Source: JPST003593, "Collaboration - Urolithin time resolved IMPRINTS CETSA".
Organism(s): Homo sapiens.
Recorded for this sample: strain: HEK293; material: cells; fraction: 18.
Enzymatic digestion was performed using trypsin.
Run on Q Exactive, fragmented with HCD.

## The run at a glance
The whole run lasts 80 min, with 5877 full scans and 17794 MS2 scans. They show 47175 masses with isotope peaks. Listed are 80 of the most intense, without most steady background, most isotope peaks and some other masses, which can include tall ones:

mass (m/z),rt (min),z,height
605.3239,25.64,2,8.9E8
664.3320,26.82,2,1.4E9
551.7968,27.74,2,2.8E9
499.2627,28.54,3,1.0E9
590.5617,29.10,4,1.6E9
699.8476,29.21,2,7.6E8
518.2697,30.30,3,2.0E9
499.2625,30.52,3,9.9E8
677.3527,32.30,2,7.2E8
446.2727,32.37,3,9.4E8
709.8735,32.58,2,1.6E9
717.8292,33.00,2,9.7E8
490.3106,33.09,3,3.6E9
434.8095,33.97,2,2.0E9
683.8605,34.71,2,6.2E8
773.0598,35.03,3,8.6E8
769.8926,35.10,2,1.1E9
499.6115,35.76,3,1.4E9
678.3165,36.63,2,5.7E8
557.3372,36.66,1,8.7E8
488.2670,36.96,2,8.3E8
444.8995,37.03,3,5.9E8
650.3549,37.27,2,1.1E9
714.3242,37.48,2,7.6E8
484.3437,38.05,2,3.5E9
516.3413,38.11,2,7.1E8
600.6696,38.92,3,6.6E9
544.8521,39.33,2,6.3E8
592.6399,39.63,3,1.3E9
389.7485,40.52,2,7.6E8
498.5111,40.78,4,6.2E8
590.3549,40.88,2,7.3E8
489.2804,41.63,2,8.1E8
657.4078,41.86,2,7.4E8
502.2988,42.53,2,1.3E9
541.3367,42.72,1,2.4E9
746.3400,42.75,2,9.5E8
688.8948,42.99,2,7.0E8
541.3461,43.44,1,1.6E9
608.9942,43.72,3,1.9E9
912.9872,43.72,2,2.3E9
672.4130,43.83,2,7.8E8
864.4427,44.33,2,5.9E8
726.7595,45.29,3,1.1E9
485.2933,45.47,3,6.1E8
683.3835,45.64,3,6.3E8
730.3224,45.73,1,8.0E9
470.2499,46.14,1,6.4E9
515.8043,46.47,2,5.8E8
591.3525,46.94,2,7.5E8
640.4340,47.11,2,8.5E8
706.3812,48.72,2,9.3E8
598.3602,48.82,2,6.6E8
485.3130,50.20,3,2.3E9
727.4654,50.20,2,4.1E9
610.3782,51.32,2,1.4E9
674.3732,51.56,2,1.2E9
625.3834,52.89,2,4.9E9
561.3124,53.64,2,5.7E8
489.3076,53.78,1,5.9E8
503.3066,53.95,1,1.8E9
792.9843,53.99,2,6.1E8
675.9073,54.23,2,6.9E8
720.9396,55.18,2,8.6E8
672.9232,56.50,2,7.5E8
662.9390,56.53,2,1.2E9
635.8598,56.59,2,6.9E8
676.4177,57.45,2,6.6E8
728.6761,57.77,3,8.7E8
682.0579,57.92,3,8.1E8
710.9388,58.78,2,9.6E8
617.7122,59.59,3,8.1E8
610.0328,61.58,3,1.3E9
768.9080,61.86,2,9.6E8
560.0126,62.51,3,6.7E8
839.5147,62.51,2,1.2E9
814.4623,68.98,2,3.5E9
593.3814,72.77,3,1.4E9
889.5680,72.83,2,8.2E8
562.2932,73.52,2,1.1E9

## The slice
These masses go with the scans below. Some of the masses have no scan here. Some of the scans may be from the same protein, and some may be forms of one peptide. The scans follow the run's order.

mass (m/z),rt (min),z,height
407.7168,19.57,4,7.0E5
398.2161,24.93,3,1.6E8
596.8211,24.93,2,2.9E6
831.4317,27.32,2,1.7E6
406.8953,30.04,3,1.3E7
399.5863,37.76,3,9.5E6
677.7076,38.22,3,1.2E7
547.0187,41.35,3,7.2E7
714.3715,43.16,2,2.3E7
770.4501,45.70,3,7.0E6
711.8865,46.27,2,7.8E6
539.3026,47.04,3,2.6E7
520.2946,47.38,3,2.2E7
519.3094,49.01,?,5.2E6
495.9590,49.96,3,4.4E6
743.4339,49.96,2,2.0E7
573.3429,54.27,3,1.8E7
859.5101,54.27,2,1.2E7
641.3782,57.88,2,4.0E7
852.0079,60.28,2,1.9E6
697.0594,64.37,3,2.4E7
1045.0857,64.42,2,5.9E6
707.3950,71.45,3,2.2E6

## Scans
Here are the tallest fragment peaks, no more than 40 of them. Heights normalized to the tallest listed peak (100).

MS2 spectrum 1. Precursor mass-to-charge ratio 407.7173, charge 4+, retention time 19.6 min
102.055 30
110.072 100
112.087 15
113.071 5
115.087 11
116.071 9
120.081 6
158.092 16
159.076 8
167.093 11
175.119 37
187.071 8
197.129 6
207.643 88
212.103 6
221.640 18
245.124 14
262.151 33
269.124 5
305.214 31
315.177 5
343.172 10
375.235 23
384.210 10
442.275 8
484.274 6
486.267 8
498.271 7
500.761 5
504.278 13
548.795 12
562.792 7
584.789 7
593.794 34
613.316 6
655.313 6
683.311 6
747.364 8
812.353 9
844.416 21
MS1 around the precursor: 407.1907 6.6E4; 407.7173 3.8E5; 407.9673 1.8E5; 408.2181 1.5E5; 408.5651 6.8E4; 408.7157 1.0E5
Best hit: (tmtpro)-HGERPGGEELSR
Estimated confidence: almost certain
Identified fragments: 102.055 (imm(E)); 110.072 (imm(H)); 112.087 (imm(R-NH3)); 158.092 (y1-NH3); 159.076 (GE-CO internal); 175.119 (y1); 187.071 (GE internal); 212.103 (PGG internal); 221.640 (b1^2); 245.124 (y2-NH3); 262.151 (y2); 305.214 (whole tag); 343.172 (GER internal); 375.235 (y3); 384.210 (b4-NH3^2); 442.275 (b1); 486.267 (y4-H2O); 498.271 (b7^2); 500.761 (y9^2); 504.278 (y4); 562.792 (b8^2); 584.789 (y11-H2O^2); 593.794 (y11^2); 747.364 (y7); 844.416 (y8)

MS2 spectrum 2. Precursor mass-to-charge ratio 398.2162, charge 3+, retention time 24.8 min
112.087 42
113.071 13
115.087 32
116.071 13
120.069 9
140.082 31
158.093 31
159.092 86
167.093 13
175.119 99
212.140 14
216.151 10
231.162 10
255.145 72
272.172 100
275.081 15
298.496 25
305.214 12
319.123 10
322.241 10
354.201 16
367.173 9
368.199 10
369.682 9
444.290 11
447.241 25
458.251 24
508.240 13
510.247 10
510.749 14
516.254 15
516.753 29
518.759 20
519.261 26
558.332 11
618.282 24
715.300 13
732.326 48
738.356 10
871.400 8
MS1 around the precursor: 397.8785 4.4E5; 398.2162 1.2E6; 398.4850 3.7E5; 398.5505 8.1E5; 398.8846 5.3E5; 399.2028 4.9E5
Best hit: (tmtpro)-RGGC(cam)WPR
Estimated confidence: almost certain
Identified fragments: 112.087 (imm(R-NH3)); 158.093 (y1-NH3); 159.092 (imm(W)); 175.119 (y1); 231.162 (b1^2); 255.145 (y2-NH3); 272.172 (y2); 275.081 (GGC(cam) internal); 305.214 (whole tag); 368.199 (b4^2); 458.251 (y3); 558.332 (b3-NH3); 618.282 (y4); 715.300 (y6-NH3); 732.326 (y6)

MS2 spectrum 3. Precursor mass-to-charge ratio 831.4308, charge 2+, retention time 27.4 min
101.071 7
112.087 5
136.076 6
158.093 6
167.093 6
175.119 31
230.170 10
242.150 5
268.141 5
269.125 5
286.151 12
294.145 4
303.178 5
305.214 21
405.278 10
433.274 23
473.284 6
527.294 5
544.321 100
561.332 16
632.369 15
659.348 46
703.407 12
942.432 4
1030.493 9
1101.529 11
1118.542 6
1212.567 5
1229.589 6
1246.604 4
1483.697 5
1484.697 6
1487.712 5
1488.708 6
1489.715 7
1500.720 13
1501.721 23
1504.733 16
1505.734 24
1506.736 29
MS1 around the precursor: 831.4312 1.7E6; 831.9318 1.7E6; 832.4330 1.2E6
Best hit: (tmtpro)-QQAAQGDDAGLQR
Estimated confidence: almost certain
Identified fragments: 101.071 (imm(Q)); 112.087 (imm(R-NH3)); 158.093 (y1-NH3); 175.119 (y1); 242.150 (LQ internal); 286.151 (y2-NH3); 303.178 (y2); 305.214 (whole tag); 405.278 (a1); 433.274 (b1); 473.284 (y4); 527.294 (y5-NH3); 544.321 (y5); 561.332 (b2); 632.369 (b3); 659.348 (y6); 703.407 (b4); 942.432 (y9-NH3); 1030.493 (y10); 1101.529 (y11); 1118.542 (b8); 1212.567 (y12-NH3); 1229.589 (y12); 1246.604 (b10)

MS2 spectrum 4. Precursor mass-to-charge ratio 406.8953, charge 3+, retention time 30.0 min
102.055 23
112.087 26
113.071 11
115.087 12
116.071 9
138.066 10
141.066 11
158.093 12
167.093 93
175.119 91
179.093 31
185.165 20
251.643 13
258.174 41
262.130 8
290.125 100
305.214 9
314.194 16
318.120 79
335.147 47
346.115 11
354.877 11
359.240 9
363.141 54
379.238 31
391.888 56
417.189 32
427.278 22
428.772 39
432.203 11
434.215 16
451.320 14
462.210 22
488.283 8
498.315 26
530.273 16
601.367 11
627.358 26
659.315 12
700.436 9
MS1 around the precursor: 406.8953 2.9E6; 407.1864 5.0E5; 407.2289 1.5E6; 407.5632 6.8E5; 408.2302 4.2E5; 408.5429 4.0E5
Best hit: (tmtpro)-IPEEDRR
Estimated confidence: about even
Identified fragments: 102.055 (imm(E)); 112.087 (imm(R-NH3)); 158.093 (y1-NH3); 175.119 (y1); 305.214 (whole tag); 314.194 (y2-NH3)

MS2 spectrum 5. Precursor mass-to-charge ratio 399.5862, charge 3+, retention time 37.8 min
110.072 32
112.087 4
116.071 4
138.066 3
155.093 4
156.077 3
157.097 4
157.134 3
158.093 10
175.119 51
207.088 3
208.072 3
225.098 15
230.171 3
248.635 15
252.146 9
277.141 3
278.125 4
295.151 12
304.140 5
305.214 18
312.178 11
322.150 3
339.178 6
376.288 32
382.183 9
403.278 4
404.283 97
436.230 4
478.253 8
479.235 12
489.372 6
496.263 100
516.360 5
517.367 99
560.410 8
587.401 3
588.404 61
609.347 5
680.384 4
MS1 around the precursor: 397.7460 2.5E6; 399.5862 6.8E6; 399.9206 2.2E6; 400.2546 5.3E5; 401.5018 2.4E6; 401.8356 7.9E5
Best hit: (tmtpro)-VLALPSHR
Estimated confidence: almost certain
Identified fragments: 110.072 (imm(H)); 112.087 (imm(R-NH3)); 158.093 (y1-NH3); 175.119 (y1); 207.088 (SH-H2O internal); 225.098 (SH internal); 248.635 (y4^2); 295.151 (y2-NH3); 304.140 (PSH-H2O internal); 305.214 (whole tag); 312.178 (y2); 322.150 (PSH internal); 376.288 (a1); 382.183 (y3-NH3); 404.283 (b1); 478.253 (y4-H2O); 479.235 (y4-NH3); 489.372 (a2); 496.263 (y4); 517.367 (b2); 560.410 (a3); 588.404 (b3); 609.347 (y5); 680.384 (y6)

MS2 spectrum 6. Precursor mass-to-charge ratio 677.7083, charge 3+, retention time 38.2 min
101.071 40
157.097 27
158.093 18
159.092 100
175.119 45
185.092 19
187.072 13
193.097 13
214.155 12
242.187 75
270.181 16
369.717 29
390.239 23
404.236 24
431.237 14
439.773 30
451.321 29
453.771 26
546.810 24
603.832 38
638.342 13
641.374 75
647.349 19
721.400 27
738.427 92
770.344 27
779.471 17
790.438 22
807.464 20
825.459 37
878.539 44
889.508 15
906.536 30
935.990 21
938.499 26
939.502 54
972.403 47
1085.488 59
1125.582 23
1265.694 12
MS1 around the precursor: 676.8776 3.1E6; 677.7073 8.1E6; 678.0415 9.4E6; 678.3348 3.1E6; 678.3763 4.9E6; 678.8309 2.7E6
Best hit: (tmtpro)-RTSSAVWNSPPLQGAR
Estimated confidence: almost certain
Identified fragments: 101.071 (imm(Q)); 157.097 (SP-CO internal); 158.093 (y1-NH3); 159.092 (imm(W)); 175.119 (y1); 185.092 (SP internal); 369.717 (y7^2); 404.236 (b5^2); 431.237 (y4); 453.771 (b6^2); 546.810 (b7^2); 603.832 (b8^2); 638.342 (b9-H2O^2); 641.374 (y6); 647.349 (b9^2); 721.400 (y7-NH3); 738.427 (y7); 779.471 (a5); 790.438 (b5-NH3); 807.464 (b5); 825.459 (y8); 878.539 (a6); 889.508 (b6-NH3); 906.536 (b6); 939.502 (y9); 1125.582 (y10)

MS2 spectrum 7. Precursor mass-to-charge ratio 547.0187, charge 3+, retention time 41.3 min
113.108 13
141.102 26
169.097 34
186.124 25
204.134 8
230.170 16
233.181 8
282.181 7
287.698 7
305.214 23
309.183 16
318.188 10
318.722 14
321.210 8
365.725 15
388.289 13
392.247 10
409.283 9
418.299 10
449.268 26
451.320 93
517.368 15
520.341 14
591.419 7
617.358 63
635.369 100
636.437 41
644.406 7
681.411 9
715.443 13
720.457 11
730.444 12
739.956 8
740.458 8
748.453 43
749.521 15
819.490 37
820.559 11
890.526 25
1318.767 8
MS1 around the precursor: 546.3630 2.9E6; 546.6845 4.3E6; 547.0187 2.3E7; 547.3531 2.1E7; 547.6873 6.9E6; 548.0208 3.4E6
Best hit: (tmtpro)-RTVALLTEK(tmtpro)
Estimated confidence: highly likely
Identified fragments: 305.214 (whole tag); 451.320 (y1); 644.406 (b3-NH3); 681.411 (y3); 715.443 (b4-NH3)

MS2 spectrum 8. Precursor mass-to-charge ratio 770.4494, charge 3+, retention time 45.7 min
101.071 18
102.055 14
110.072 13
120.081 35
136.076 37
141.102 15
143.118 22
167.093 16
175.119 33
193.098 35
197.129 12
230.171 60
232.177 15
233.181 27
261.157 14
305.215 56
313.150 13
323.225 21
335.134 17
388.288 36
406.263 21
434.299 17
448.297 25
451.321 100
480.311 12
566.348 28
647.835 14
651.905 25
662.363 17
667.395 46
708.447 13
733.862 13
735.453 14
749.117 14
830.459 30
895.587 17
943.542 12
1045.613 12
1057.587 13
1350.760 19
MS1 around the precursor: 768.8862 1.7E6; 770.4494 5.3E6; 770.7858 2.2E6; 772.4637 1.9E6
Best hit: (tmtpro)-TGK(tmtpro)PM(ox)INLYTDK(tmtpro)
Estimated confidence: almost certain
Identified fragments: 136.076 (imm(Y)); 305.215 (whole tag); 406.263 (b1); 448.297 (b3^2); 451.321 (y1); 566.348 (y2); 667.395 (y3); 749.117 (precursor-CH4SO^3); 830.459 (y4); 895.587 (b3); 943.542 (y5); 1057.587 (y6); 1350.760 (y9-CH4SO)

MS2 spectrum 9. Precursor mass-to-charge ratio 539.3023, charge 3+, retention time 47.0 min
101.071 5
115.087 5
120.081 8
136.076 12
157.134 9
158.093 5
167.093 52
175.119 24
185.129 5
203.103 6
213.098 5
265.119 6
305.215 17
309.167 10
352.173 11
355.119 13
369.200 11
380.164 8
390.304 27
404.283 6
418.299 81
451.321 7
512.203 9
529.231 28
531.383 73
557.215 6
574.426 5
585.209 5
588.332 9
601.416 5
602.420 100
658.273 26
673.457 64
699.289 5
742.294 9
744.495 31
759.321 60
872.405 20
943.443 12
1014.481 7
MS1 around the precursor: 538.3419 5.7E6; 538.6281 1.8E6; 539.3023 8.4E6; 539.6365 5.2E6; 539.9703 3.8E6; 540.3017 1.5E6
Best hit: (tmtpro)-ILAAALTEC(cam)H(cam)R
Estimated confidence: highly likely
Identified fragments: 157.134 (LA-CO internal); 158.093 (y1-NH3); 175.119 (y1); 185.129 (LA internal); 265.119 (y3^2); 305.215 (whole tag); 352.173 (y2-NH3); 355.119 (C(cam)H(cam) internal); 369.200 (y2); 380.164 (y5^2); 390.304 (a1); 418.299 (b1); 512.203 (y3-NH3); 529.231 (y3); 531.383 (b2); 574.426 (a3); 585.209 (TEC(cam)H(cam) internal); 602.420 (b3); 658.273 (y4); 673.457 (b4); 742.294 (y5-NH3); 744.495 (b5); 759.321 (y5); 872.405 (y6); 943.443 (y7); 1014.481 (y8)

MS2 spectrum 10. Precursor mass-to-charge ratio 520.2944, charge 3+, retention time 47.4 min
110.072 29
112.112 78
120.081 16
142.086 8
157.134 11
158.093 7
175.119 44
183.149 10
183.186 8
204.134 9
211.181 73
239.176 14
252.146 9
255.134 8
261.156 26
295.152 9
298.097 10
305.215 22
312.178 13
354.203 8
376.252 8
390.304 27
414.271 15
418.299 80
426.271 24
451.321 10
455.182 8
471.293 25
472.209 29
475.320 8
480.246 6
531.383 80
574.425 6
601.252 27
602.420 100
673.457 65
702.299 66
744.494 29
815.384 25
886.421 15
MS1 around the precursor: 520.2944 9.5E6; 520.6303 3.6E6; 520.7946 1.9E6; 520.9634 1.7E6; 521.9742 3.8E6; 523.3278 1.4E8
Against scan 9, the neutral mass is about 57.02 Da lighter. Shared peaks include that scan's b1, b2, b3, b4, b5 and y1. Moved by the same mass: scan 9's y2 to 312.178, y3 to 472.209, y4 to 601.252, y5 to 702.299, y6 to 815.384.
Best hit: (tmtpro)-ILAAALTEC(cam)HR
Estimated confidence: almost certain
Identified fragments: 110.072 (imm(H)); 158.093 (y1-NH3); 175.119 (y1); 295.152 (y2-NH3); 298.097 (C(cam)H internal); 305.215 (whole tag); 312.178 (y2); 390.304 (a1); 418.299 (b1); 455.182 (y3-NH3); 472.209 (y3); 531.383 (b2); 574.425 (a3); 601.252 (y4); 602.420 (b3); 673.457 (b4); 702.299 (y5); 744.494 (b5); 815.384 (y6); 886.421 (y7)

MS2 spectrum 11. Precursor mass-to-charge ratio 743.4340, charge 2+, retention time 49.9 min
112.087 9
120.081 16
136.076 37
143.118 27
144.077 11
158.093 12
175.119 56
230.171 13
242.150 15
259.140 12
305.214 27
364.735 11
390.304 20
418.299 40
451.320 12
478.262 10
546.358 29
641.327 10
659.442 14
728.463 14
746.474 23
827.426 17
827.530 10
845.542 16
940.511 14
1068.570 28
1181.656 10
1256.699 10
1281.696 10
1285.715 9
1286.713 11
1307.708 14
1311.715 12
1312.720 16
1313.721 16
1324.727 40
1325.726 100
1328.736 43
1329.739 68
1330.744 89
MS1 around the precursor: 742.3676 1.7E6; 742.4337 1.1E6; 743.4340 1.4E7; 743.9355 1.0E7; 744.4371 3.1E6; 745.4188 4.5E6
Best hit: (tmtpro)-LQLSVYTTTR
Estimated confidence: almost certain
Identified fragments: 112.087 (imm(R-NH3)); 136.076 (imm(Y)); 158.093 (y1-NH3); 175.119 (y1); 259.140 (y2-NH3); 305.214 (whole tag); 390.304 (a1); 418.299 (b1); 478.262 (y4); 546.358 (b2); 641.327 (y5); 659.442 (b3); 728.463 (b4-H2O); 746.474 (b4); 827.426 (y7); 827.530 (b5-H2O); 845.542 (b5); 940.511 (y8); 1068.570 (y9)

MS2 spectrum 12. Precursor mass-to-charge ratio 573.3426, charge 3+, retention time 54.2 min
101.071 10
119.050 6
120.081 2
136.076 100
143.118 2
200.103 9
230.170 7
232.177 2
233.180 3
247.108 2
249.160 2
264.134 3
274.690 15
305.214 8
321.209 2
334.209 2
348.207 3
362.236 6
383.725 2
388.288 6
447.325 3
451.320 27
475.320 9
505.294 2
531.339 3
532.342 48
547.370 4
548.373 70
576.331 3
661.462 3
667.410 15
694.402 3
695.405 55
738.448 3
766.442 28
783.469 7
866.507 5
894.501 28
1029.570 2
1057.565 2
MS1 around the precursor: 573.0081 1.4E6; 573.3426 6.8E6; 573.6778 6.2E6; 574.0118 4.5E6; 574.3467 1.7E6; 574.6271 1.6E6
Best hit: (tmtpro)-GLGYAQYLPK(tmtpro)
Estimated confidence: almost certain
Identified fragments: 101.071 (imm(Q)); 136.076 (imm(Y)); 200.103 (AQ internal); 274.690 (y2^2); 305.214 (whole tag); 362.236 (b1); 447.325 (a2); 451.320 (y1); 475.320 (b2); 532.342 (b3); 548.373 (y2); 661.462 (y3); 667.410 (a4); 695.405 (b4); 738.448 (a5); 766.442 (b5); 866.507 (a6); 894.501 (b6); 1029.570 (a7); 1057.565 (b7)

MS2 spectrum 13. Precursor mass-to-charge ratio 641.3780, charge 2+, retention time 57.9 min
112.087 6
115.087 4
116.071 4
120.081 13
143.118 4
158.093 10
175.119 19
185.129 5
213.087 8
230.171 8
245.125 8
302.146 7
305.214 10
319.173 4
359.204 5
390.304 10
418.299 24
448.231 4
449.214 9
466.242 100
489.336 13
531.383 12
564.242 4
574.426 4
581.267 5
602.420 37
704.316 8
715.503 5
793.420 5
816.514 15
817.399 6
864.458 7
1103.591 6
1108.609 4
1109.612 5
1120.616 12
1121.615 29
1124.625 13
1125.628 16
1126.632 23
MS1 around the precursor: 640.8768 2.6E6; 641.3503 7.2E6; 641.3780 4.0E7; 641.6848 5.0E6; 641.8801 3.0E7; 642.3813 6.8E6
Best hit: (tmtpro)-LALVDFGSR
Estimated confidence: almost certain
Identified fragments: 112.087 (imm(R-NH3)); 120.081 (imm(F)); 158.093 (y1-NH3); 175.119 (y1); 185.129 (AL internal); 245.125 (y2-NH3); 302.146 (y3-NH3); 305.214 (whole tag); 319.173 (y3); 390.304 (a1); 418.299 (b1); 448.231 (y4-H2O); 449.214 (y4-NH3); 466.242 (y4); 489.336 (b2); 564.242 (y5-NH3); 574.426 (a3); 581.267 (y5); 602.420 (b3); 793.420 (y7); 816.514 (b5); 864.458 (y8)

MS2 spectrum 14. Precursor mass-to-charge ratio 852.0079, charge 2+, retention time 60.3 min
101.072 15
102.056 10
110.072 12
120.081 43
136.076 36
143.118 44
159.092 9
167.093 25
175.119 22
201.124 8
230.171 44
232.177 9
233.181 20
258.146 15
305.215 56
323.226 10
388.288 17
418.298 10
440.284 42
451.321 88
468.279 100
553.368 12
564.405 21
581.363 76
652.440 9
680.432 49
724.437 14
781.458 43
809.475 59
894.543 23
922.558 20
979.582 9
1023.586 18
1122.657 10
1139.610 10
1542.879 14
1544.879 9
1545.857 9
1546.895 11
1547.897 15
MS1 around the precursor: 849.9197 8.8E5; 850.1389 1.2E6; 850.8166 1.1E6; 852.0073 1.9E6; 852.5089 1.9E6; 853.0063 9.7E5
Best hit: (tmtpro)-YLVELGC(cam)IK(tmtpro)
Estimated confidence: almost certain
Identified fragments: 102.056 (imm(E)); 136.076 (imm(Y)); 305.215 (whole tag); 440.284 (a1); 451.321 (y1); 468.279 (b1); 553.368 (a2); 564.405 (y2); 581.363 (b2); 652.440 (a3); 680.432 (b3); 724.437 (y3); 781.458 (y4); 809.475 (b4); 894.543 (y5); 922.558 (b5); 979.582 (b6); 1023.586 (y6); 1122.657 (y7); 1139.610 (b7)

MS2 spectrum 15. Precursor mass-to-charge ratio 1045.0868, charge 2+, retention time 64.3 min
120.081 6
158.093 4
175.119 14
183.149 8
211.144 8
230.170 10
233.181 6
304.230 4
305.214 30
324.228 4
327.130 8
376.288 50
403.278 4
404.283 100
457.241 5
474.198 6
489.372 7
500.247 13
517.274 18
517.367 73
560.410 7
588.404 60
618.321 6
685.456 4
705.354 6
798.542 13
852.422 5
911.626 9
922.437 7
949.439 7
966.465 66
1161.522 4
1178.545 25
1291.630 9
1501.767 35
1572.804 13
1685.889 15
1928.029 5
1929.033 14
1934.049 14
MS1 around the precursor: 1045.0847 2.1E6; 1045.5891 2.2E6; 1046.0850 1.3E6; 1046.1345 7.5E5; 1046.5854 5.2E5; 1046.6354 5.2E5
Best hit: (tmtpro)-VLAPILPDNFSTPTGSR
Estimated confidence: almost certain
Identified fragments: 120.081 (imm(F)); 158.093 (y1-NH3); 175.119 (y1); 183.149 (PI-CO internal); 211.144 (PI internal); 305.214 (whole tag); 324.228 (PIL internal); 327.130 (PDN internal); 376.288 (a1); 404.283 (b1); 474.198 (PDNF internal); 489.372 (a2); 500.247 (y5-NH3); 517.274 (y5); 517.367 (b2); 560.410 (a3); 588.404 (b3); 618.321 (y6); 685.456 (b4); 705.354 (y7); 798.542 (b5); 852.422 (y8); 911.626 (b6); 949.439 (y9-NH3); 966.465 (y9); 1161.522 (y11-NH3); 1178.545 (y11); 1291.630 (y12); 1501.767 (y14); 1572.804 (y15); 1685.889 (y16)

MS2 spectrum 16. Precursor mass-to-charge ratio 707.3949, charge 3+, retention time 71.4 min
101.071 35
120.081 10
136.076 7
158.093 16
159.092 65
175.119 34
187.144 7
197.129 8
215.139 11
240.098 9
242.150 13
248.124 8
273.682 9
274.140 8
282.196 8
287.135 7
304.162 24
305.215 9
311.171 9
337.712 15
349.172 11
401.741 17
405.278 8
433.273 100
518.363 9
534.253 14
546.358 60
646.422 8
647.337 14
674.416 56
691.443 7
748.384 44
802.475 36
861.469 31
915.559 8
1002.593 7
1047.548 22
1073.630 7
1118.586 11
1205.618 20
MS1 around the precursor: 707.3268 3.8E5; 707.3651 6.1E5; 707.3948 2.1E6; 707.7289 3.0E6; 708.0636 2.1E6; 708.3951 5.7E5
Best hit: (tmtpro)-QLQQLSAWLTLTEER
Estimated confidence: almost certain
Identified fragments: 101.071 (imm(Q)); 158.093 (y1-NH3); 159.092 (imm(W)); 175.119 (y1); 187.144 (LT-CO internal); 197.129 (LT-H2O internal); 215.139 (LT internal); 242.150 (LQ internal); 287.135 (y2-NH3); 304.162 (y2); 305.215 (whole tag); 405.278 (a1); 433.273 (b1); 518.363 (a2); 534.253 (y4); 546.358 (b2); 646.422 (a3); 647.337 (y5); 674.416 (b3); 748.384 (y6); 802.475 (b4); 861.469 (y7); 915.559 (b5); 1002.593 (b6); 1047.548 (y8); 1073.630 (b7); 1118.586 (y9); 1205.618 (y10)

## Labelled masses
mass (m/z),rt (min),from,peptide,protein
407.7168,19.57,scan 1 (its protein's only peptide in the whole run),(tmtpro)-HGERPGGEELSR,MRM1 (rests on one peptide)
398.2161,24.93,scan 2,(tmtpro)-RGGC(cam)WPR,AFG3L2
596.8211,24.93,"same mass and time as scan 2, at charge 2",(tmtpro)-RGGC(cam)WPR,AFG3L2
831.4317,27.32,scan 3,(tmtpro)-QQAAQGDDAGLQR,UTRN
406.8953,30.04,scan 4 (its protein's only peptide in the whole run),(tmtpro)-IPEEDRR (uncertain),"HSPA6, if the peptide is right (rests on one peptide)"
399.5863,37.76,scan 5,(tmtpro)-VLALPSHR,RBM28
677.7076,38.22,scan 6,(tmtpro)-RTSSAVWNSPPLQGAR,INCENP
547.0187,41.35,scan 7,(tmtpro)-RTVALLTEK(tmtpro),AFG3L2
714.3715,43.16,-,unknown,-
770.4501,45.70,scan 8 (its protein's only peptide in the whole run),(tmtpro)-TGK(tmtpro)PM(ox)INLYTDK(tmtpro),TAF15 (rests on one peptide)
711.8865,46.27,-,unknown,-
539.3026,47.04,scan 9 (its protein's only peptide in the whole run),(tmtpro)-ILAAALTEC(cam)H(cam)R,RANGAP1 (rests on one peptide)
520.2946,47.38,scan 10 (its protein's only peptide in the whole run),(tmtpro)-ILAAALTEC(cam)HR,RANGAP1 (rests on one peptide)
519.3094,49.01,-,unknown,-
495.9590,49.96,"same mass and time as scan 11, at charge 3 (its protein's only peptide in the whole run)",(tmtpro)-LQLSVYTTTR,CLPTM1L (rests on one peptide)
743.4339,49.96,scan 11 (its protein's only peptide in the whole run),(tmtpro)-LQLSVYTTTR,CLPTM1L (rests on one peptide)
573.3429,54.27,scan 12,(tmtpro)-GLGYAQYLPK(tmtpro),AFG3L2
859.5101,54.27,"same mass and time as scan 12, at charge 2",(tmtpro)-GLGYAQYLPK(tmtpro),AFG3L2
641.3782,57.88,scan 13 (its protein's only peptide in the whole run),(tmtpro)-LALVDFGSR,GATC (rests on one peptide)
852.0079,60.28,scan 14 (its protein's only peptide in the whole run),(tmtpro)-YLVELGC(cam)IK(tmtpro),KPNA1 (rests on one peptide)
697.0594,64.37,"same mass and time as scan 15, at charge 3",(tmtpro)-VLAPILPDNFSTPTGSR,INCENP
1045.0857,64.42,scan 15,(tmtpro)-VLAPILPDNFSTPTGSR,INCENP
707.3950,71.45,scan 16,(tmtpro)-QLQQLSAWLTLTEER,UTRN

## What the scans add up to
- Scans 2, 7 and 12: 3 peptides of Mitochondrial inner membrane m-AAA protease component AFG3L2 (AFG3L2, Q9Y4W6). These scans cover residues 11-17, 602-611 and 711-719 of its 797 residues.
- Scans 3 and 16: 2 peptides of Utrophin (UTRN, P46939). These scans cover residues 426-440 and 1042-1054 of its 3433 residues.
- Scans 6 and 15: 2 peptides of Inner centromere protein (INCENP, Q9NQS7). These scans cover residues 281-297 and 891-906 of its 918 residues.